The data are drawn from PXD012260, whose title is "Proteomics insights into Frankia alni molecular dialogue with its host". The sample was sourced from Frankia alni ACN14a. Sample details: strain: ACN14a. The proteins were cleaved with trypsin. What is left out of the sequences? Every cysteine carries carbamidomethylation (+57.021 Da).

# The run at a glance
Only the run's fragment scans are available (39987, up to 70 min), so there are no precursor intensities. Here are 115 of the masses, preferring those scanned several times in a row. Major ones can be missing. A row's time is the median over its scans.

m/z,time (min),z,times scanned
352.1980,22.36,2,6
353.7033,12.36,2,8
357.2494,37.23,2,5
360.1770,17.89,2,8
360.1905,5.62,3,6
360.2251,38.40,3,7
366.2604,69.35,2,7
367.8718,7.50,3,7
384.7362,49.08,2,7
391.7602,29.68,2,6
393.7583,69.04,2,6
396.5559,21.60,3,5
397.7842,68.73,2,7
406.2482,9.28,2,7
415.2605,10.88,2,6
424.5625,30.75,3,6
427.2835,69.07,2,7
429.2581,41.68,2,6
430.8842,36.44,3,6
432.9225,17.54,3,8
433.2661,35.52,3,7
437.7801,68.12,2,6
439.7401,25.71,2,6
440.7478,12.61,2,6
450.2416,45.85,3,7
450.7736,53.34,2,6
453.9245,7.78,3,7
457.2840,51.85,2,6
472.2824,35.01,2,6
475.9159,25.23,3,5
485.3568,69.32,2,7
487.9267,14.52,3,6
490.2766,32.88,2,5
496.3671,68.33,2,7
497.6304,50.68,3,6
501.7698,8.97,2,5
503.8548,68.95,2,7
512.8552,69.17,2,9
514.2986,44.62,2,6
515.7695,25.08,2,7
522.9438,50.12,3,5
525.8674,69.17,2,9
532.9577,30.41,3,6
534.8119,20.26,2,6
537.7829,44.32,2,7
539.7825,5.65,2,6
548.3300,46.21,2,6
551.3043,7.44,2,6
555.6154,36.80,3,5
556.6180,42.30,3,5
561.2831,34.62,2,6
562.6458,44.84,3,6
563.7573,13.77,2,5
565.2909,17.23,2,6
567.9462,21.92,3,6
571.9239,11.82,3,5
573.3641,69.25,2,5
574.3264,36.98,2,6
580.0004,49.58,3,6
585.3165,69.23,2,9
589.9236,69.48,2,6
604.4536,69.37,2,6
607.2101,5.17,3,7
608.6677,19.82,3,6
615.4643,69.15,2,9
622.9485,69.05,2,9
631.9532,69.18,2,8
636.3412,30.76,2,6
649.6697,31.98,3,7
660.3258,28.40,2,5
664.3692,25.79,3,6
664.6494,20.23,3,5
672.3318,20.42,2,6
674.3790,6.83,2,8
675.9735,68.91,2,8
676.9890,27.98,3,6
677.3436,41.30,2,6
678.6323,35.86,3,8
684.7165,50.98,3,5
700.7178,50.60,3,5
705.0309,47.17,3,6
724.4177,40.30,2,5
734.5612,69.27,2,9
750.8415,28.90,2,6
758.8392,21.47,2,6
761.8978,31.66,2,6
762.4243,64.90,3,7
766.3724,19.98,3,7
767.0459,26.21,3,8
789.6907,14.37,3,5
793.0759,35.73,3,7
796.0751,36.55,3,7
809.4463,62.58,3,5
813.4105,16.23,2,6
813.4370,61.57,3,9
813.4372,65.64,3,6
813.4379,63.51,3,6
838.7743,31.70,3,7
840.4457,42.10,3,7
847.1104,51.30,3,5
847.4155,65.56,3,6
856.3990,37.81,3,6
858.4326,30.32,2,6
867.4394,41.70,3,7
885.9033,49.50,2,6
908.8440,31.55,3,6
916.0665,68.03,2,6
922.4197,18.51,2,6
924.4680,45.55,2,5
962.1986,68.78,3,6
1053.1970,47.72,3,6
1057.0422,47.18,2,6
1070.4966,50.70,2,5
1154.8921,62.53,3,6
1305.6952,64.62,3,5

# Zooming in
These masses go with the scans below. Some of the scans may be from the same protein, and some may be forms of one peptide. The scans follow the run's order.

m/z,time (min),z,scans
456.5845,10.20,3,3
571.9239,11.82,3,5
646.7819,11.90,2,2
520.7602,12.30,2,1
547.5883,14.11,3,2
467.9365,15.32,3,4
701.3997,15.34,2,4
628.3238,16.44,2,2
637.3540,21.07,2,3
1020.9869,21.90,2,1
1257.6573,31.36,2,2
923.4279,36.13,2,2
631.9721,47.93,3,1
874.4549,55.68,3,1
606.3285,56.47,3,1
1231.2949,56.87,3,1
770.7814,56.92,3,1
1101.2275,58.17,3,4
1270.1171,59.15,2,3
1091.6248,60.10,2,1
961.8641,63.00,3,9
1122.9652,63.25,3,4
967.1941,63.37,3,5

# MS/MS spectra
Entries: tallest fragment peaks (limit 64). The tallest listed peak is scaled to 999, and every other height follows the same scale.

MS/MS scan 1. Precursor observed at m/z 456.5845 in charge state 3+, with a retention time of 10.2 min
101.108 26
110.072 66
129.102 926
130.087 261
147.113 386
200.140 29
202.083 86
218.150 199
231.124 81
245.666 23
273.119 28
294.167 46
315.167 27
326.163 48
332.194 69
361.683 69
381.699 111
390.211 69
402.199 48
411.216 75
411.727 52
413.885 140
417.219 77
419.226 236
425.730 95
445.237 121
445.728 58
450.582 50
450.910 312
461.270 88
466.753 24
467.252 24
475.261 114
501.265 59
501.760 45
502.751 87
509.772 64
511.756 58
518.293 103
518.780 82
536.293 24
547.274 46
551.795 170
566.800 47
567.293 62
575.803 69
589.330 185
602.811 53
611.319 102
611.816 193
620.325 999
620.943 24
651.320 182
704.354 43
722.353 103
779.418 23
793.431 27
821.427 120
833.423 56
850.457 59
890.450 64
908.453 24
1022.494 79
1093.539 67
Assignments:
101.108 → a1
110.072 → imm(H)
129.102 → y1-18
130.087 → y1-17
147.113 → y1
200.140 → y2-18
202.083 → internal-SN
218.150 → y2
273.119 → internal-SNA
294.167 → internal-HR
315.167 → y3-17
332.194 → y3
381.699 → b6-17^2+
390.211 → b6^2+
402.199 → y4-17
413.885 → y11^3+
417.219 → b7-17^2+
419.226 → y4
425.730 → b7^2+
450.582 → prec-18^3+
450.910 → prec-17^3+
466.753 → b8-17^2+
467.252 → b8-17^2+ 13C
475.261 → b8^2+
501.265 → y5-17
509.772 → b9-18^2+
518.293 → y5
518.780 → b9^2+
536.293 → internal-HRIE
551.795 → y10^2+
566.800 → b10-18^2+
567.293 → b10-17^2+
575.803 → b10^2+
589.330 → y6
602.811 → b11-17^2+
611.319 → b11^2+
611.816 → y11-17^2+
620.325 → y11^2+
704.354 → y7
779.418 → b6
833.423 → b7-17
850.457 → b7
First choice: KHRIEDAVSNAK - 0.99

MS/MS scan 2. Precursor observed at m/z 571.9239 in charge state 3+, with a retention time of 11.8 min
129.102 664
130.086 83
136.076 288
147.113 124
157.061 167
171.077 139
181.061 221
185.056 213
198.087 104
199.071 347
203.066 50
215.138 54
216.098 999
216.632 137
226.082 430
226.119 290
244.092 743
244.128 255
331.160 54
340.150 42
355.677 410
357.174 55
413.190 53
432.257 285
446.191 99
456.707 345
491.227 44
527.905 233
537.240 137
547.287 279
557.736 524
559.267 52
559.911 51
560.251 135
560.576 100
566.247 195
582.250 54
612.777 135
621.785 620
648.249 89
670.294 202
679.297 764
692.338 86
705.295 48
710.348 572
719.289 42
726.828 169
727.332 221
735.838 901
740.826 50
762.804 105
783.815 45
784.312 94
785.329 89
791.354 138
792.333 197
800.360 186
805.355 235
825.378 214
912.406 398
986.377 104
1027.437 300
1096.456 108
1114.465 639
Assignments:
129.102 → y1-18
130.086 → y1-17
136.076 → imm(Y)
147.113 → y1
185.056 → internal-SD-18
203.066 → internal-SD
216.098 → a2
216.632 → y3^2+
226.082 → b2-18
244.092 → b2
244.128 → internal-DK
331.160 → internal-DKS
340.150 → b3-17
355.677 → y5^2+
357.174 → b3
413.190 → y6^2+
432.257 → y3
446.191 → internal-DKSD
456.707 → y7^2+
547.287 → y4
557.736 → y9^2+
566.247 → prec-17^3+
612.777 → y10-18^2+
621.785 → y10^2+
679.297 → y11^2+
692.338 → y5-18
710.348 → y5
726.828 → y12-18^2+
727.332 → y12-17^2+
735.838 → y12^2+
785.329 → b7-17
791.354 → y13-18^2+
800.360 → y13^2+
825.378 → y6
912.406 → y7
1027.437 → y8
1096.456 → y9-18
1114.465 → y9
First choice: NEIDKSDSDYDREK - 0.99

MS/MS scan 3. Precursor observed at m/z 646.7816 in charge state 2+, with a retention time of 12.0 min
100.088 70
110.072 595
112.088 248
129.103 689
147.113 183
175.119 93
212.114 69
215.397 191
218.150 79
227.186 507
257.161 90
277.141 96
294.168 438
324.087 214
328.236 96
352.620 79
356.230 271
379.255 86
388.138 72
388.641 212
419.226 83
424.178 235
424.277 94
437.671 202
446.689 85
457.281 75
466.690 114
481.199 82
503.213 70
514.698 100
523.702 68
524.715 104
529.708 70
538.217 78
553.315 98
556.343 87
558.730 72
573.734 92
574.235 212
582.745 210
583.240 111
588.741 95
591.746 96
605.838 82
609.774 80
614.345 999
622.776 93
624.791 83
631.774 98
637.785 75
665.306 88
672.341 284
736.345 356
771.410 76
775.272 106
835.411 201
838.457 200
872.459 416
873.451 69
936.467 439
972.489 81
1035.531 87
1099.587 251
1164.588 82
Relative to scan 1, the neutral mass is about 75.18 Da lighter. Shared peaks include scan 1's y1, y2 and y4. Moved by the same mass, divided by the ion's charge: scan 1's b6^2+ to 352.620 (b5^2+ here), b7 to 775.272 (b6 here), b7^2+ to 388.138 (b6^2+ here), b8^2+ to 437.671 (b7^2+ here), b10^2+ to 538.217 (b9^2+ here).
Assignments:
110.072 → imm(H)
112.088 → imm(R-17)
129.103 → y1-18
147.113 → y1
218.150 → y2
277.141 → b2-17
294.168 → b2
352.620 → b5^2+
379.255 → a3
388.138 → b6^2+
419.226 → y4
437.671 → b7^2+
538.217 → b9^2+
573.734 → b10^2+
637.785 → prec-18^2+
775.272 → b6
First choice: HRIEDAVSNAK plus an iron(III) ion in place of three protons (+52.911 Da), site not determined - 0.90

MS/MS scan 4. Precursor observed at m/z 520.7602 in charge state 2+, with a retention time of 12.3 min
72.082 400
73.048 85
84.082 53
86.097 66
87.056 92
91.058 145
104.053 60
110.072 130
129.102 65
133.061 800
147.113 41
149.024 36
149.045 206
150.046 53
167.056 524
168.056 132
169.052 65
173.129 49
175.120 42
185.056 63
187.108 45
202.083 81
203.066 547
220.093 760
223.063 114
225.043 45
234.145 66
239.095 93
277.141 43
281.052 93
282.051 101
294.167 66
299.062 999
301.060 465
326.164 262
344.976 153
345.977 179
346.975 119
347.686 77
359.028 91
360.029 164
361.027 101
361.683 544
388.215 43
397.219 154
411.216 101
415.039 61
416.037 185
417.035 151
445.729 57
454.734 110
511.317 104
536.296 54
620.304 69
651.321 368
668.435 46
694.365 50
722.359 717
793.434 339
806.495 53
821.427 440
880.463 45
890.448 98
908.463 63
Assignments:
72.082 → imm(V)
86.097 → imm(L/I)
87.056 → imm(N)
110.072 → imm(H)
133.061 → y1
187.108 → internal-VS
202.083 → y2-18
203.066 → y2-17
220.093 → y2
277.141 → b2-17
294.167 → b2
326.164 → b5^2+
361.683 → b6^2+
411.216 → b7^2+
445.729 → b8-18^2+
454.734 → b8^2+
536.296 → b4
651.321 → b5
694.365 → a6
722.359 → b6
793.434 → a7
821.427 → b7
880.463 → a8
890.448 → b8-18
908.463 → b8
First choice: HRIEDAVSN - 0.99

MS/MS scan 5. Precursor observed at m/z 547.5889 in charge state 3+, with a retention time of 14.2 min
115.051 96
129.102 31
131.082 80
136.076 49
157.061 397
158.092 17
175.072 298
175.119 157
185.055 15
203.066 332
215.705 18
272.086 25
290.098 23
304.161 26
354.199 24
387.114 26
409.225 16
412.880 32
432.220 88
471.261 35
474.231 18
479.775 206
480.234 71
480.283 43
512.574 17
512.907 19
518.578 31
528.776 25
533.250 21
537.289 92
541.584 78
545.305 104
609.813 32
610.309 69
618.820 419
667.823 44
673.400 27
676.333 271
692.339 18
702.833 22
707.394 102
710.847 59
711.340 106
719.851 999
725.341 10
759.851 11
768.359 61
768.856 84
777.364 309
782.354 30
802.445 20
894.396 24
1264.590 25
Assignments:
136.076 → imm(Y)
158.092 → y1-17
175.072 → a2
175.119 → y1
185.055 → b2-18
203.066 → b2
272.086 → b3-18
290.098 → b3
304.161 → y2
387.114 → b4-18
432.220 → y3
471.261 → y7-17^2+
479.775 → y7^2+
480.234 → y11^3+
518.578 → y12^3+
528.776 → y8-17^2+
537.289 → y8^2+
541.584 → prec-18^3+
545.305 → y4
609.813 → y9-18^2+
610.309 → y9-17^2+
618.820 → y9^2+
667.823 → y10-17^2+
673.400 → y5
676.333 → y10^2+
710.847 → y11-18^2+
711.340 → y11-17^2+
719.851 → y11^2+
768.359 → y12-18^2+
768.856 → y12-17^2+
777.364 → y12^2+
802.445 → y6
First choice: SDSDYDREKLQER - 0.99

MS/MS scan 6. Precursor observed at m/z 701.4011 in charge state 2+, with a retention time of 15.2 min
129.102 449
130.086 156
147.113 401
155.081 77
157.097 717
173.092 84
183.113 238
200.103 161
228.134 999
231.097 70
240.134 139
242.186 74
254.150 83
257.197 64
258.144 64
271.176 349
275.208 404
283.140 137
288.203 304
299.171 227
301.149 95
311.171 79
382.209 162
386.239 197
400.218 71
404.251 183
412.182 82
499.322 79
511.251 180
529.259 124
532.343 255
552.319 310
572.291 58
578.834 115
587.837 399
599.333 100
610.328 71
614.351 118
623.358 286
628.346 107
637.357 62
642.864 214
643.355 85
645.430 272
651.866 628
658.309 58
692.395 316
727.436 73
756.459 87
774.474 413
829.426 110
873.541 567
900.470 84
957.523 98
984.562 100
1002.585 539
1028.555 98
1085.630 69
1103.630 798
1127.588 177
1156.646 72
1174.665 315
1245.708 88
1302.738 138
Assignments:
129.102 → a2
130.086 → y1-17
147.113 → y1
155.081 → internal-AT-18
157.097 → b2
173.092 → internal-AT
200.103 → internal-GAA
228.134 → b3
231.097 → internal-TE
240.134 → internal-KE-18
242.186 → internal-LK
257.197 → y2-18
258.144 → internal-KE
271.176 → a4
275.208 → y2
299.171 → b4
301.149 → internal-GAAT
382.209 → b5-18
386.239 → y3-18
400.218 → b5
404.251 → y3
499.322 → internal-LKEK
511.251 → b6-18
529.259 → b6
532.343 → y4
552.319 → y9^2+
578.834 → y10-18^2+
587.837 → y10^2+
614.351 → y11-18^2+
623.358 → y11^2+
628.346 → b12^2+
642.864 → y12-18^2+
643.355 → y12-17^2+
645.430 → y5
651.866 → y12^2+
692.395 → prec-18^2+
756.459 → y6-18
774.474 → y6
873.541 → y7
984.562 → y8-18
1002.585 → y8
1085.630 → y9-18
1103.630 → y9
1127.588 → b11
1156.646 → y10-18
1174.665 → y10
1245.708 → y11
1302.738 → y12
First choice: VGAATEVELKEKK - 0.99

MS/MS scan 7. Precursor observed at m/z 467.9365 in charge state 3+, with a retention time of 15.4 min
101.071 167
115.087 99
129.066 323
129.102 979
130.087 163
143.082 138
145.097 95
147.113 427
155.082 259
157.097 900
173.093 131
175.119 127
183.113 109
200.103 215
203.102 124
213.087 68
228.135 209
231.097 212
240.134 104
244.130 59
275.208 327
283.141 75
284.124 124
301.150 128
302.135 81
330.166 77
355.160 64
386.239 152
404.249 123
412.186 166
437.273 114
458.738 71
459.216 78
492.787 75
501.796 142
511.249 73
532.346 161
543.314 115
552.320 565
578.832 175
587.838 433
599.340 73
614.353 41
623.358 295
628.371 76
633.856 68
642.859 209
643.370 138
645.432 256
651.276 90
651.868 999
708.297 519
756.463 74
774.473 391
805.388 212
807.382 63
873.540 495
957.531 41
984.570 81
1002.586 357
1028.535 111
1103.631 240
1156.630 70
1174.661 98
Same neutral mass as scan 6, at another charge and at about the same time. The peaks in common include scan 6's y7, y8, y9, y9^2+, y10, y10^2+, y11^2+ and y12^2+.
Assignments:
101.071 → internal-GA-28
115.087 → internal-AA-28
129.066 → internal-GA
129.102 → a2
130.087 → y1-17
143.082 → internal-AA
145.097 → internal-AT-28
147.113 → y1
155.082 → internal-AT-18
157.097 → b2
173.093 → internal-AT
200.103 → internal-GAA
203.102 → internal-TE-28
213.087 → internal-TE-18
228.135 → b3
231.097 → internal-TE
244.130 → internal-AAT
275.208 → y2
284.124 → internal-ATE-18
301.150 → internal-GAAT
302.135 → internal-ATE
330.166 → internal-TEV
386.239 → y3-18
404.249 → y3
437.273 → y7^2+
492.787 → y8-18^2+
501.796 → y8^2+
511.249 → b6-18
532.346 → y4
543.314 → y9-18^2+
552.320 → y9^2+
578.832 → y10-18^2+
587.838 → y10^2+
614.353 → y11-18^2+
623.358 → y11^2+
642.859 → y12-18^2+
645.432 → y5
651.868 → y12^2+
756.463 → y6-18
774.473 → y6
873.540 → y7
984.570 → y8-18
1002.586 → y8
1103.631 → y9
1174.661 → y10
First choice: VGAATEVELKEKK - 0.99

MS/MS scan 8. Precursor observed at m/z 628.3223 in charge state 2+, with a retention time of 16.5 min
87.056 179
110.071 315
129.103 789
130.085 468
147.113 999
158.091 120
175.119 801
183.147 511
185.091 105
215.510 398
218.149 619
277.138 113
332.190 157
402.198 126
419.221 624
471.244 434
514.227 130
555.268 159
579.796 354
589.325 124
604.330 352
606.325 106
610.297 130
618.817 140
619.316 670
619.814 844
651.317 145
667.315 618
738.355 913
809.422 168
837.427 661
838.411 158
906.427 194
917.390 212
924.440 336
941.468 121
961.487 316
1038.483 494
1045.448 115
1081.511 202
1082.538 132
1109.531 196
Relative to scan 3, the neutral mass is about 36.92 Da lighter. The peaks in common include scan 3's y1, y2 and y4. Moved by the same mass, divided by the ion's charge: scan 3's b6 to 738.355, b10^2+ to 555.268.
Assignments:
87.056 → imm(N)
110.071 → imm(H)
129.103 → y1-18
130.085 → y1-17
147.113 → y1
218.149 → y2
332.190 → y3
402.198 → y4-17
419.221 → y4
555.268 → b10^2+
589.325 → y6
619.316 → prec-18^2+
619.814 → prec-17^2+
667.315 → b5
738.355 → b6
809.422 → a7
837.427 → b7
906.427 → b8-18
924.440 → b8
1038.483 → b9
1109.531 → b10
First choice: H(+15.99)RIEDAVSNAK - 0.55

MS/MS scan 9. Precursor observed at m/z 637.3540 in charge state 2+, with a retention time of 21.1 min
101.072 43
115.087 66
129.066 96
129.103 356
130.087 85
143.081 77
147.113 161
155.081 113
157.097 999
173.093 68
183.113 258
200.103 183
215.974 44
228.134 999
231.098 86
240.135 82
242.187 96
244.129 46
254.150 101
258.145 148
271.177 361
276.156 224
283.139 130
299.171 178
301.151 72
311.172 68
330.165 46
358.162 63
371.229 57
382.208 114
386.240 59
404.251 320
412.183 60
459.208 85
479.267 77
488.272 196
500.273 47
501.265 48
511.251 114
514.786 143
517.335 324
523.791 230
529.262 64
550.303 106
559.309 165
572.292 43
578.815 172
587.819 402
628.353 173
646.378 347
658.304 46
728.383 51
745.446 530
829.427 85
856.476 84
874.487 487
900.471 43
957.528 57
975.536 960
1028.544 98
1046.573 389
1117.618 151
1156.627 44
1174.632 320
Compared with scan 6, the neutral mass is about 128.09 Da lighter. Recurring here: that scan's b2, b3, b4, b6 and y1. Shifted by that mass: that scan's y3 to 276.156 (y2 here), y4 to 404.251 (y3 here), y5 to 517.335 (y4 here), y6 to 646.378 (y5 here), y7 to 745.446 (y6 here).
Assignments:
101.072 → internal-GA-28
115.087 → internal-AA-28
129.066 → internal-GA
129.103 → a2
130.087 → y1-17
143.081 → internal-AA
147.113 → y1
155.081 → internal-AT-18
157.097 → b2
173.093 → internal-AT
200.103 → internal-GAA
228.134 → b3
231.098 → internal-TE
242.187 → internal-LK
244.129 → internal-AAT
258.145 → y2-18
271.177 → a4
276.156 → y2
299.171 → b4
301.151 → internal-GAAT
330.165 → internal-TEV
358.162 → internal-EVE
371.229 → internal-ELK
382.208 → b5-18
386.240 → y3-18
404.251 → y3
459.208 → internal-TEVE
479.267 → y8-18^2+
488.272 → y8^2+
500.273 → internal-ELKE
501.265 → a6
511.251 → b6-18
514.786 → y9-18^2+
517.335 → y4
523.791 → y9^2+
529.262 → b6
550.303 → y10-18^2+
559.309 → y10^2+
578.815 → y11-18^2+
587.819 → y11^2+
628.353 → prec-18^2+
646.378 → y5
745.446 → y6
856.476 → y7-18
874.487 → y7
957.528 → y8-18
975.536 → y8
1046.573 → y9
1117.618 → y10
1156.627 → y11-18
1174.632 → y11
First choice: VGAATEVELKEK - 0.99

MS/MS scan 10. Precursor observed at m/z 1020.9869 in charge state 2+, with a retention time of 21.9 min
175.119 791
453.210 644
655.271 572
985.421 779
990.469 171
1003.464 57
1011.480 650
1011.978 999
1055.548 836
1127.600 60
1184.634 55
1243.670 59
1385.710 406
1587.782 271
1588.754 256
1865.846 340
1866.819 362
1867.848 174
Assignments:
175.119 → y1
453.210 → y3
655.271 → y5
985.421 → y8
1011.480 → prec-18^2+
1011.978 → prec-17^2+
1055.548 → b9
1385.710 → b12
1587.782 → b14
1865.846 → b16
First choice: VSQIRNEIDKSDSDYDR at M+1 - 0.90

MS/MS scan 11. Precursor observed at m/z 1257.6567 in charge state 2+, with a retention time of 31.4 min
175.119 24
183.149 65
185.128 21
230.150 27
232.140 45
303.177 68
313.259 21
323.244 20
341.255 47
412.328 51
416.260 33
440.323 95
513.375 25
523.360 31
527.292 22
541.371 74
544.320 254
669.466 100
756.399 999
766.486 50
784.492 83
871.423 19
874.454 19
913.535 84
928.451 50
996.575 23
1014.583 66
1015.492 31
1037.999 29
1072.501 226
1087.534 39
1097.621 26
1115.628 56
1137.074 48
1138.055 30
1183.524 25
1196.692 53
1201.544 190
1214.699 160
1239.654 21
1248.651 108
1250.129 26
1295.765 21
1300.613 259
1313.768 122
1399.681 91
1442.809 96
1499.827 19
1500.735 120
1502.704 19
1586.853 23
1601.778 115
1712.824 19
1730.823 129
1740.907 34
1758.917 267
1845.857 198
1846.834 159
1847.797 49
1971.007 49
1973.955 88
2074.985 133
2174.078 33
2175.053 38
Assignments:
175.119 → y1
185.128 → internal-IA
230.150 → internal-TK
232.140 → y2
303.177 → y3
313.259 → a3
323.244 → b3-18
341.255 → b3
412.328 → a4
416.260 → y4
440.323 → b4
513.375 → a5
523.360 → b5-18
527.292 → y5-17
541.371 → b5
544.320 → y5
669.466 → b6
756.399 → y7
766.486 → b7-18
784.492 → b7
871.423 → y8
913.535 → b8
928.451 → y9
996.575 → b9-18
1014.583 → b9
1037.999 → y20^2+
1072.501 → y11
1087.534 → y21^2+
1097.621 → b10-18
1115.628 → b10
1137.074 → y22^2+
1183.524 → y12-18
1196.692 → b11-18
1201.544 → y12
1214.699 → b11
1248.651 → prec-18^2+
1295.765 → b12-18
1300.613 → y13
1313.768 → b12
1399.681 → y14
1442.809 → b13
1499.827 → b14
1500.735 → y15
1586.853 → b15
1601.778 → y16
1730.823 → y17
1740.907 → b17-18
1758.917 → b17
1845.857 → y18
1971.007 → b19
1973.955 → y19
2074.985 → y20
First choice: KIVVTKDETTVVEGSGDPDQIAGR - 0.99

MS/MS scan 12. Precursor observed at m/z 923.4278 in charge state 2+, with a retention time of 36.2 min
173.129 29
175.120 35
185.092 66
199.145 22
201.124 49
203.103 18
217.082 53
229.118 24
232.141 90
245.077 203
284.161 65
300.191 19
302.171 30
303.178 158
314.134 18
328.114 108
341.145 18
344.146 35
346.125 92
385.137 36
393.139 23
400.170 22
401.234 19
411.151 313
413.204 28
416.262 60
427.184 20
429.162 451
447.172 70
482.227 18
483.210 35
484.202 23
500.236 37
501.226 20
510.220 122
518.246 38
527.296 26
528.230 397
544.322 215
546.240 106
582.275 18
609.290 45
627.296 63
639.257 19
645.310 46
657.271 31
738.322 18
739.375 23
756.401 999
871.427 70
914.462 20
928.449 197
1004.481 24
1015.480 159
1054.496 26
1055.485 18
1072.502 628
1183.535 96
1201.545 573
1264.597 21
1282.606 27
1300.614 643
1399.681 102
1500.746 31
Relative to scan 11, the neutral mass is about 668.46 Da lighter. Shared peaks include scan 11's y5, y7, y8, y9, y11, y12, y13 and y14. Moved by the same mass: scan 11's b8 to 245.077 (b2 here), b9 to 346.125 (b3 here), b10 to 447.172 (b4 here), b11 to 546.240 (b5 here), b12 to 645.310 (b6 here).
Assignments:
173.129 → internal-TV-28
175.120 → y1
185.092 → internal-TT-18
199.145 → internal-VV
201.124 → internal-TV
203.103 → internal-TT
217.082 → a2
229.118 → internal-VE
232.141 → y2
245.077 → b2
284.161 → internal-TTV-18
300.191 → internal-TVV
302.171 → internal-TTV
303.178 → y3
328.114 → b3-18
341.145 → internal-PDQ
346.125 → b3
385.137 → internal-GDPD
416.262 → y4
429.162 → b4-18
447.172 → b4
518.246 → a5
527.296 → y5-17
528.230 → b5-18
544.322 → y5
546.240 → b5
627.296 → b6-18
645.310 → b6
739.375 → y7-17
756.401 → y7
871.427 → y8
928.449 → y9
1015.480 → y10
1054.496 → y11-18
1055.485 → y11-17
1072.502 → y11
1183.535 → y12-18
1201.545 → y12
1282.606 → y13-18
1300.614 → y13
1399.681 → y14
First choice: DETTVVEGSGDPDQIAGR - 0.99

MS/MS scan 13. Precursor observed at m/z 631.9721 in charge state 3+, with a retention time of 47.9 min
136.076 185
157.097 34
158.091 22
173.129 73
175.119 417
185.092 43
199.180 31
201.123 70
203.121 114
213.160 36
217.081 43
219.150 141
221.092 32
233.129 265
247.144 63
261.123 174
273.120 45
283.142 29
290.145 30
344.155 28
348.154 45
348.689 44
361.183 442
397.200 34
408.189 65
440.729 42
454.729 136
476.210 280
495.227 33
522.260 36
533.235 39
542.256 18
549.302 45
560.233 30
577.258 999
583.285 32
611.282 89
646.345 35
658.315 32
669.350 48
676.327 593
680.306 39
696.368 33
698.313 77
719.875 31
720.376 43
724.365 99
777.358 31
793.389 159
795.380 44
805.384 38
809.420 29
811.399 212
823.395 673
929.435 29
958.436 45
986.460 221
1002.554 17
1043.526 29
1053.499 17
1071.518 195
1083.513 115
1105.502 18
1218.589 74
Assignments:
136.076 → imm(Y)
157.097 → internal-SP-28
158.091 → y1-17
173.129 → internal-IS-28
175.119 → y1
185.092 → internal-SP
201.123 → internal-IS
217.081 → internal-TD
219.150 → internal-FV-28
221.092 → internal-GY
233.129 → internal-PY-28
247.144 → internal-FV
261.123 → internal-PY
273.120 → y2-17
290.145 → y2
344.155 → y3-17
348.154 → internal-SPY
361.183 → y3
397.200 → b7-18^2+
408.189 → internal-PYF
454.729 → b8^2+
476.210 → y4
495.227 → internal-SPYF
542.256 → y9^2+
560.233 → y5-17
577.258 → y5
583.285 → a5
611.282 → b5
658.315 → y6-18
676.327 → y6
696.368 → a6
724.365 → b6
793.389 → b7-18
805.384 → y7-18
811.399 → b7
823.395 → y7
986.460 → y8
1043.526 → a9
1053.499 → b9-18
1071.518 → b9
1083.513 → y9
1218.589 → b10
First choice: FDKGYISPYFVTDADR - 0.99

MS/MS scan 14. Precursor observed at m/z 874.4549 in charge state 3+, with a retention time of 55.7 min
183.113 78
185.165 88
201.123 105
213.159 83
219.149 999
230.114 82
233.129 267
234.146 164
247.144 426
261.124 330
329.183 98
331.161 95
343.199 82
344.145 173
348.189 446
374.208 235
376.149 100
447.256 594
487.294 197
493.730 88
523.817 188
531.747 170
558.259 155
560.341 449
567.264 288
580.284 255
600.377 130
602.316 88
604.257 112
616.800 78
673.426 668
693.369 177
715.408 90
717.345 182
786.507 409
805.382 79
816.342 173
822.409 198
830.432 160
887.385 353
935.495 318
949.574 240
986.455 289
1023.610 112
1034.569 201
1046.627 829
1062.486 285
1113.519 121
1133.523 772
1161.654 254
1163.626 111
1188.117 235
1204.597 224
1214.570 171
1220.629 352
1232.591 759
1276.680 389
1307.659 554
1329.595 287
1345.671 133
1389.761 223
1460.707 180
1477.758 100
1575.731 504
Assignments:
183.113 → internal-VT-18
185.165 → internal-VL-28
201.123 → internal-VT
213.159 → internal-VL
219.149 → a2
233.129 → internal-PY-28
234.146 → y2
247.144 → b2
261.124 → internal-PY
331.161 → y3-17
344.145 → internal-LDD
348.189 → b3
374.208 → internal-PYI
376.149 → internal-DPY
447.256 → y4
487.294 → internal-PYIL
523.817 → y9^2+
531.747 → b9^2+
558.259 → b10-18^2+
560.341 → y5
567.264 → b10^2+
600.377 → internal-PYILI
616.800 → b11^2+
673.426 → y6
786.507 → y7
805.382 → b7
949.574 → y8
1046.627 → y9
1062.486 → b9
1133.523 → b10
1161.654 → y10
1188.117 → y21^2+
1204.597 → a11
1232.591 → b11
1276.680 → y11
1345.671 → b12
1389.761 → y12
1460.707 → b13
1575.731 → b14
First choice: FVTDADRQEAVLDDPYILIVNSK - 0.99

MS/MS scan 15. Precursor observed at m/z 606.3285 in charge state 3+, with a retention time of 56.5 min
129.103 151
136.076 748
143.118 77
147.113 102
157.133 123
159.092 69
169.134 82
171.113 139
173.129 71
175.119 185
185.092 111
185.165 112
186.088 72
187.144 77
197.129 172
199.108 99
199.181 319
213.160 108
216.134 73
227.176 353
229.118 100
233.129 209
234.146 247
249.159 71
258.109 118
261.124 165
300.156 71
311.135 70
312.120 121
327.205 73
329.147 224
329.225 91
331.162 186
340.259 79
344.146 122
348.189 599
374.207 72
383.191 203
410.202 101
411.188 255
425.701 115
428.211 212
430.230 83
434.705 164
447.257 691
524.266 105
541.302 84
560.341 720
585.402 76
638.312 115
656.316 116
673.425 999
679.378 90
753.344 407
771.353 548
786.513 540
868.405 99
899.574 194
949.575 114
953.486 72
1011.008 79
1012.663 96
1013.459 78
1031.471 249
Relative to scan 14, this peptide measures about 804.38 Da lighter. The peaks in common include scan 14's y2, y4, y5, y6, y7 and y8. Moved by the same mass: that scan's b9 to 258.109 (b2 here), b10 to 329.147 (b3 here), b11 to 428.211 (b4 here), b12 to 541.302 (b5 here), b14 to 771.353 (b7 here).
Assignments:
129.103 → y1-18
136.076 → imm(Y)
143.118 → internal-AV-28
147.113 → y1
171.113 → internal-AV
185.165 → internal-VL-28
199.181 → internal-IL-28
213.160 → internal-VL
216.134 → y2-18
227.176 → internal-IL
229.118 → internal-LD
233.129 → internal-PY-28
234.146 → y2
258.109 → b2
261.124 → internal-PY
300.156 → internal-EAV
311.135 → b3-18
312.120 → b3-17
327.205 → internal-IVN
329.147 → b3
331.162 → y3-17
340.259 → internal-ILI
344.146 → internal-LDD
348.189 → y3
374.207 → internal-PYI
410.202 → b4-18
411.188 → b4-17
428.211 → b4
430.230 → y4-17
447.257 → y4
541.302 → b5
560.341 → y5
638.312 → b6-18
673.425 → y6
753.344 → b7-18
771.353 → b7
786.513 → y7
868.405 → b8
949.575 → y8
1013.459 → b9-18
1031.471 → b9
First choice: QEAVLDDPYILIVNSK - 0.99

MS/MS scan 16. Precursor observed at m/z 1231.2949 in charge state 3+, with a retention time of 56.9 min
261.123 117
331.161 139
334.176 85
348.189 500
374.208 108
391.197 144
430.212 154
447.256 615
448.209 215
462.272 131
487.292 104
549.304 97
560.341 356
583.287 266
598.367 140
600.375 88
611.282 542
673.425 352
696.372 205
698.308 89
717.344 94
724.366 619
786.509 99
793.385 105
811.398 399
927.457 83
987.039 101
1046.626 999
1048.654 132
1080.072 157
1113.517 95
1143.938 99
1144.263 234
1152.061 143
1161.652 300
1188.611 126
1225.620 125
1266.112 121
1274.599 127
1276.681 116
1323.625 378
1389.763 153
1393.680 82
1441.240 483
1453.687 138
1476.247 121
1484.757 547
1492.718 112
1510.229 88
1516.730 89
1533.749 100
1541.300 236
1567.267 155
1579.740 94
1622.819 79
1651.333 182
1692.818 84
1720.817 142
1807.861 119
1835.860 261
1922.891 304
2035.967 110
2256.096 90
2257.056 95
Against scan 14, the neutral mass is about 1070.52 Da heavier. Shared peaks include that scan's y4, y5, y6, y7, y9, y10, y11 and y12. Shifted by that mass, divided by the ion's charge: that scan's b11^2+ to 1152.061 (b20^2+ here).
Assignments:
261.123 → internal-PY
331.161 → y3-17
334.176 → internal-GYI
348.189 → y3
374.208 → internal-PYI
391.197 → b3
430.212 → b4-18
447.256 → y4
462.272 → internal-KGYI
487.292 → internal-PYIL
560.341 → y5
583.287 → a5
600.375 → internal-PYILI
611.282 → b5
673.425 → y6
696.372 → a6
724.366 → b6
786.509 → y7
793.385 → b7-18
811.398 → b7
987.039 → y17^2+
1046.626 → y9
1080.072 → y19^2+
1152.061 → b20^2+
1161.652 → y10
1225.620 → prec-17^3+
1266.112 → b22^2+
1276.681 → y11
1323.625 → b23^2+
1389.763 → y12
1441.240 → y25^2+
1453.687 → b25^2+
1476.247 → y26-17^2+
1484.757 → y26^2+
1510.229 → b26^2+
1541.300 → y27^2+
1622.819 → y28^2+
1651.333 → y29^2+
First choice: FDKGYISPYFVTDADRQEAVLDDPYILIVNSK - 0.99

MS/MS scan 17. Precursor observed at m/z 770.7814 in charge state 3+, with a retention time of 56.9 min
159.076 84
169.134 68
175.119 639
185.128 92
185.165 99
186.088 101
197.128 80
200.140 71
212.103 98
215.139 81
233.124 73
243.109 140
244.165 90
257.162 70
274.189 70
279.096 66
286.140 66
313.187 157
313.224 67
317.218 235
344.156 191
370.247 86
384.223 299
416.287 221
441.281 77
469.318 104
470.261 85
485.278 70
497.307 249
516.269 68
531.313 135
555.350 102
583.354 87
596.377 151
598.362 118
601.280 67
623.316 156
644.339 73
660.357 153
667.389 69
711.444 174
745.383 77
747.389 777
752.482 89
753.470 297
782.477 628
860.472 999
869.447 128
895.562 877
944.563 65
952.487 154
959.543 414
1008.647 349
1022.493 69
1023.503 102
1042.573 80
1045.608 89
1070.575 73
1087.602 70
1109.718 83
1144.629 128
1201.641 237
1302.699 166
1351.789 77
Assignments:
159.076 → internal-TG
185.128 → internal-AI
186.088 → internal-GQ
197.128 → internal-LT-18
200.140 → b2
215.139 → internal-LT
243.109 → internal-GGQ
286.140 → internal-LGD
313.224 → b3
317.218 → y3
344.156 → internal-TGGQ
416.287 → y4
531.313 → y5
555.350 → b11^2+
598.362 → b6
660.357 → y6
667.389 → b14-18^2+
711.444 → b7
747.389 → y7
782.477 → b8
860.472 → y8
895.562 → b9
959.543 → y9
1008.647 → b10
1070.575 → y10-17
1087.602 → y10
1144.629 → y11
1201.641 → y12
1302.699 → y13
1351.789 → b14
First choice: KAILGDIAILTGGQVISEDVGLK - 0.99

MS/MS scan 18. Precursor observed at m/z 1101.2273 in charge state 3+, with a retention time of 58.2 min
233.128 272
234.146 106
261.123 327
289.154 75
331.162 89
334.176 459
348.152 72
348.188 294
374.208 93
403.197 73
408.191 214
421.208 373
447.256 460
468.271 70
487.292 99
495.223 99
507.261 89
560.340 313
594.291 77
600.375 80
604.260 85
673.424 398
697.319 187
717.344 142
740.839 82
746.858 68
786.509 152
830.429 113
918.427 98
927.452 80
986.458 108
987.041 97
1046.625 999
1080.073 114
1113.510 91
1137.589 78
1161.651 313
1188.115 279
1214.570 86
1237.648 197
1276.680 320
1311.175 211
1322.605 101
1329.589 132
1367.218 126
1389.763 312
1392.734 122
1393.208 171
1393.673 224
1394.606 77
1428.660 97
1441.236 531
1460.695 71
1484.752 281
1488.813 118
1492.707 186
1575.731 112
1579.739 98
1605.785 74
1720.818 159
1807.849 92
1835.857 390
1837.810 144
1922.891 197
Against scan 16, the neutral mass is about 390.20 Da lighter. Shared peaks include scan 16's y9, y10, y11, y12, y17^2+, y19^2+, y25^2+ and y26^2+.
Assignments:
233.128 → internal-PY-28
234.146 → y2
261.123 → internal-PY
331.162 → y3-17
334.176 → b3
348.188 → y3
374.208 → internal-PYI
403.197 → b4-18
408.191 → internal-PYF
421.208 → b4
447.256 → y4
487.292 → internal-PYIL
495.223 → internal-SPYF
507.261 → internal-PYFV
560.340 → y5
600.375 → internal-PYILI
673.424 → y6
786.509 → y7
927.452 → b8
987.041 → y17^2+
1046.625 → y9
1080.073 → y19^2+
1137.589 → y20^2+
1161.651 → y10
1188.115 → y21^2+
1214.570 → b11
1237.648 → y22^2+
1276.680 → y11
1311.175 → y23^2+
1329.589 → b12
1389.763 → y12
1441.236 → y25^2+
1484.752 → y26^2+
First choice: GYISPYFVTDADRQEAVLDDPYILIVNSK - 0.99

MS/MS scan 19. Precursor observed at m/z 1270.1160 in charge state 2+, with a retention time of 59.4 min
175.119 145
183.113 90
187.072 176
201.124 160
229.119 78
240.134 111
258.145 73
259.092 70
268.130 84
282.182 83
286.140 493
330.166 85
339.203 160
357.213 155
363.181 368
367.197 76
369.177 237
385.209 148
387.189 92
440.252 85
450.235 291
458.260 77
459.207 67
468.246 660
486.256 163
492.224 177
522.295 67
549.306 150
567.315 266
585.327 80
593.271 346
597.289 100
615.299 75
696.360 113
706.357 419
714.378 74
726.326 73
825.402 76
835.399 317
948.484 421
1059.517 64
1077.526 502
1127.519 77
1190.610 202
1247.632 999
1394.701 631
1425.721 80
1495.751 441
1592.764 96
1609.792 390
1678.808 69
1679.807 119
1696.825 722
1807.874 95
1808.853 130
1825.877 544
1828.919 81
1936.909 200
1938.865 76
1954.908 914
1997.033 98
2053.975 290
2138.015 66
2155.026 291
Assignments:
175.119 → y1
183.113 → internal-VT-18
187.072 → b2
201.124 → internal-VT
229.119 → internal-VE
258.145 → a3
259.092 → internal-EE
268.130 → b3-18
286.140 → b3
330.166 → internal-TVE
357.213 → a4
363.181 → y3
367.197 → b4-18
385.209 → b4
458.260 → a5
459.207 → internal-TVEE
468.246 → b5-18
486.256 → b5
492.224 → y4
567.315 → b6-18
585.327 → b6
593.271 → y5
696.360 → b7-18
706.357 → y6
825.402 → b8-18
835.399 → y7
948.484 → y8
1059.517 → y9-18
1077.526 → y9
1127.519 → b11-18
1190.610 → y10
1247.632 → y11
1394.701 → y12
1495.751 → y13
1592.764 → y14-17
1609.792 → y14
1678.808 → y15-18
1679.807 → y15-17
1696.825 → y15
1808.853 → y16-17
1825.877 → y16
1936.909 → y17-18
1954.908 → y17
2053.975 → y18
2138.015 → y19-17
2155.026 → y19
First choice: EGVVTVEESNTFGLELELTEGMR - 0.99

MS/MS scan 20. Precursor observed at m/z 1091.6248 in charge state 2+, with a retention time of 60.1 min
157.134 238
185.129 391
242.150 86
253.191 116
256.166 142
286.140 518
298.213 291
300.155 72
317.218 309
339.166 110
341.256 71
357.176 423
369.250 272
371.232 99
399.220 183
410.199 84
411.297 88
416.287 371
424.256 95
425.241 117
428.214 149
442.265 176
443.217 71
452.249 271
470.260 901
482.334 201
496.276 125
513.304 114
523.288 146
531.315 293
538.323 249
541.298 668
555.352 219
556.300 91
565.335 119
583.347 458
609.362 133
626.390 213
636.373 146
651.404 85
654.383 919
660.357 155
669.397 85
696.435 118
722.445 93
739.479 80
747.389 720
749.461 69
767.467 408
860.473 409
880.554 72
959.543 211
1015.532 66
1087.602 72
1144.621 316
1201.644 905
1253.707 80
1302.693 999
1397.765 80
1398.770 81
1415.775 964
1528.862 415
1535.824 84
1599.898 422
Against scan 17, this peptide measures about 128.09 Da lighter. Recurring here: that scan's y6, y7, y8, y9, y10, y11, y12 and y13. Shifted by that mass: scan 17's b7 to 583.347 (b6 here), b8 to 654.383 (b7 here), b9 to 767.467 (b8 here), b10 to 880.554 (b9 here).
Assignments:
157.134 → a2
185.129 → b2
286.140 → internal-LGD
298.213 → b3
300.155 → internal-DIA
317.218 → y3
357.176 → internal-GDIA
411.297 → internal-IAIL
416.287 → y4
442.265 → a5
452.249 → b5-18
470.260 → b5
513.304 → y5-18
531.315 → y5
555.352 → a6
565.335 → b6-18
583.347 → b6
626.390 → a7
636.373 → b7-18
654.383 → b7
660.357 → y6
747.389 → y7
749.461 → b8-18
767.467 → b8
860.473 → y8
880.554 → b9
959.543 → y9
1087.602 → y10
1144.621 → y11
1201.644 → y12
1302.693 → y13
1397.765 → y14-18
1398.770 → y14-18 13C
1415.775 → y14
1528.862 → y15
1599.898 → y16
First choice: AILGDIAILTGGQVISEDVGLK - 0.99

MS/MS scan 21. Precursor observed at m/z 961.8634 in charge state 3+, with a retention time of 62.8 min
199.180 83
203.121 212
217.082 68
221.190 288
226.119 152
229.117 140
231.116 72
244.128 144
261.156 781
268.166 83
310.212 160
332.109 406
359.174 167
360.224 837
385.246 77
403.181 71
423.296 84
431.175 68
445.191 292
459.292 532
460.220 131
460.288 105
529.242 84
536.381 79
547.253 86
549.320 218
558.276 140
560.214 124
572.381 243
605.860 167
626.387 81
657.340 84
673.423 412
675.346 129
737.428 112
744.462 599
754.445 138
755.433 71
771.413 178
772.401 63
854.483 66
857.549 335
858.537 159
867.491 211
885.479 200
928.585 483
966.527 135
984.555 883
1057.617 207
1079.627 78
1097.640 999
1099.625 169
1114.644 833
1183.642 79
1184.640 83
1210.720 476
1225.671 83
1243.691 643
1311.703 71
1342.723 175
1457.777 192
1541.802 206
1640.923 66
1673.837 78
Assignments:
203.121 → a2
217.082 → internal-SE
229.117 → internal-VE
231.116 → b2
244.128 → y2-17
261.156 → y2
310.212 → internal-PLV
332.109 → internal-SED
359.174 → b3
360.224 → y3
385.246 → internal-ATLV
423.296 → internal-PLVI
431.175 → internal-SEDV
445.191 → internal-ISED
459.292 → y4
460.220 → b4
529.242 → b5-18
536.381 → internal-PLVII
547.253 → b5
549.320 → b10^2+
572.381 → y5
605.860 → b11^2+
657.340 → b6-18
673.423 → y6
675.346 → b6
744.462 → y7
771.413 → b14^2+
772.401 → b7
857.549 → y8
885.479 → b8
928.585 → y9
966.527 → b9-18
984.555 → b9
1057.617 → y10
1079.627 → b10-18
1097.640 → b10
1114.644 → y11
1210.720 → b11
1225.671 → y12-18
1243.691 → y12
1457.777 → y14
1541.802 → b14
1673.837 → y16
First choice: VMQTSKPLVIISEDVEGEALATLVVNK - 0.99

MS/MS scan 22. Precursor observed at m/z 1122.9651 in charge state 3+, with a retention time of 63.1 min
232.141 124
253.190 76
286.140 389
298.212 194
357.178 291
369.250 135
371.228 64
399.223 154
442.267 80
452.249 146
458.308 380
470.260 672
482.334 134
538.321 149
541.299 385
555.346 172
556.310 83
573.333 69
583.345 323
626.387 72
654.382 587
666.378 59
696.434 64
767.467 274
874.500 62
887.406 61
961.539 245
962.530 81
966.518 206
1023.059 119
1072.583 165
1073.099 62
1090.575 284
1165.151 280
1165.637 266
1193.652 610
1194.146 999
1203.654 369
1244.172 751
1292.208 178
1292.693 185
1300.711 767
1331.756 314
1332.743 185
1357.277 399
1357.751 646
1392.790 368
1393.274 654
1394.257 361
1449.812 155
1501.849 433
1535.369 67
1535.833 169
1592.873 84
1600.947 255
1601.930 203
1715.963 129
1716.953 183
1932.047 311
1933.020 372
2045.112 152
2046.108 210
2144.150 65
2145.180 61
Relative to scan 20, this peptide measures about 1184.64 Da heavier. Shared peaks include that scan's b3, b5, b6, b7 and b8. Moved by the same mass: scan 20's y3 to 1501.849 (y14 here), y4 to 1600.947 (y15 here), y5 to 1715.963 (y16 here), y7 to 1932.047 (y18 here), y8 to 2045.112 (y19 here).
Assignments:
232.141 → y2
286.140 → internal-LGD
298.212 → b3
357.178 → internal-GDIA
371.228 → internal-KLE
399.223 → internal-ILGD
442.267 → a5
452.249 → b5-18
458.308 → y4
470.260 → b5
556.310 → y5-17
573.333 → y5
583.345 → b6
626.387 → a7
654.382 → b7
666.378 → y12^2+
767.467 → b8
874.500 → y8
961.539 → y9
966.518 → y18^2+
1023.059 → y19^2+
1072.583 → y20^2+
1090.575 → y10
1165.151 → y22^2+
1193.652 → y23^2+
1194.146 → y23^2+ 13C
1203.654 → y11
1244.172 → y24^2+
1292.208 → y25-17^2+
1300.711 → y25^2+
1331.756 → y12
1332.743 → b27-17^2+
1392.790 → y27^2+
1501.849 → y14
1600.947 → y15
1715.963 → y16
1716.953 → y16 13C
1932.047 → y18
2045.112 → y19
2046.108 → y19 13C
2144.150 → y20
First choice: AILGDIAILTGGQVISEDVGLKLESTSLDLLGR - 0.99

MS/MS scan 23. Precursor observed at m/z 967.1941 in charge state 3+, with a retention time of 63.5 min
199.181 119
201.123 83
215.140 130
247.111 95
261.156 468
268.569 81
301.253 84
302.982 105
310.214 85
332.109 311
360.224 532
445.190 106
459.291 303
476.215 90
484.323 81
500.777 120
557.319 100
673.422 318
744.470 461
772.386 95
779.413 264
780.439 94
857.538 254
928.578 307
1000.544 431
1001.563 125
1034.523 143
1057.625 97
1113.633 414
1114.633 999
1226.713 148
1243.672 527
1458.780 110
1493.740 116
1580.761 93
Compared with scan 21, this peptide measures about 15.99 Da heavier. The peaks in common include that scan's y4, y6, y7, y8, y9, y10, y11 and y12. Moved by the same mass, divided by the ion's charge: that scan's b2 to 247.111, b4 to 476.215, b9 to 1000.544, b10 to 1113.633, b10^2+ to 557.319.
Assignments:
201.123 → internal-IS
215.140 → internal-TL
247.111 → b2
261.156 → y2
310.214 → internal-PLV
332.109 → internal-SED
360.224 → y3
445.190 → internal-ISED
459.291 → y4
476.215 → b4
500.777 → b9^2+
557.319 → b10^2+
673.422 → y6
744.470 → y7
779.413 → b14^2+
857.538 → y8
928.578 → y9
1000.544 → b9
1057.625 → y10
1113.633 → b10
1114.633 → y11
1226.713 → b11
1243.672 → y12
First choice: VM(+15.99)QTSKPLVIISEDVEGEALATLVVNK - 0.99

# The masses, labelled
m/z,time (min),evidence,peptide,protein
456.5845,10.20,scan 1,KHRIEDAVSNAK,groEL4 (or a close relative)
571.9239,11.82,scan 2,NEIDKSDSDYDREK,groEL4 (or a close relative)
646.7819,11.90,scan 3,"HRIEDAVSNAK, carrying an iron(III) ion in place of three protons (+52.911 Da) at an undetermined site",groEL4 (or a close relative)
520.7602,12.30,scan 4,HRIEDAVSN,groEL4 (or a close relative)
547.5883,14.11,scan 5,SDSDYDREKLQER,groEL4 (or a close relative)
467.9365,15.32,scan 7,VGAATEVELKEKK,groEL4 (or a close relative)
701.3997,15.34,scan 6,VGAATEVELKEKK,groEL4 (or a close relative)
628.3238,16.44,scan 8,H(+15.99)RIEDAVSNAK (uncertain),"groEL4 (or a close relative), if the peptide is right"
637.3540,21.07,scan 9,VGAATEVELKEK,groEL4 (or a close relative)
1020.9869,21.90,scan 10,VSQIRNEIDKSDSDYDR at M+1,groEL4 (or a close relative)
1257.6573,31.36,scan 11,KIVVTKDETTVVEGSGDPDQIAGR,groEL4 (or a close relative)
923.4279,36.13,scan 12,DETTVVEGSGDPDQIAGR,groEL4 (or a close relative)
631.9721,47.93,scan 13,FDKGYISPYFVTDADR,groEL4 (or a close relative)
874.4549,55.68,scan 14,FVTDADRQEAVLDDPYILIVNSK,groEL4 (or a close relative)
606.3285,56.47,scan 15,QEAVLDDPYILIVNSK,groEL4 (or a close relative)
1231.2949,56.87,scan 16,FDKGYISPYFVTDADRQEAVLDDPYILIVNSK,groEL4 (or a close relative)
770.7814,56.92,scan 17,KAILGDIAILTGGQVISEDVGLK,groEL4 (or a close relative)
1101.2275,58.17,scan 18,GYISPYFVTDADRQEAVLDDPYILIVNSK,groEL4 (or a close relative)
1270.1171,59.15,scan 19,EGVVTVEESNTFGLELELTEGMR,groEL4 (or a close relative)
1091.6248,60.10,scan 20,AILGDIAILTGGQVISEDVGLK,groEL4 (or a close relative)
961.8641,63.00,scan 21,VMQTSKPLVIISEDVEGEALATLVVNK,groEL4 (or a close relative)
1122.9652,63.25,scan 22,AILGDIAILTGGQVISEDVGLKLESTSLDLLGR,groEL4 (or a close relative)
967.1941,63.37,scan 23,VM(+15.99)QTSKPLVIISEDVEGEALATLVVNK,groEL4 (or a close relative)

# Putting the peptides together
- Scans 1, 2, 3, 4, 5, 6, 7, 9, 10, 11, 12, 13, 14, 15, 16, 17, 18, 19, 20, 21, 22 and 23: 20 peptides of Chaperonin GroEL 4 (groEL4, Q0RB64). These scans cover residues 170-224, 238-264, 284-317, 320-366 and 379-402 of its 540 residues. Each could also come from a close relative. Scan 8 may belong here too.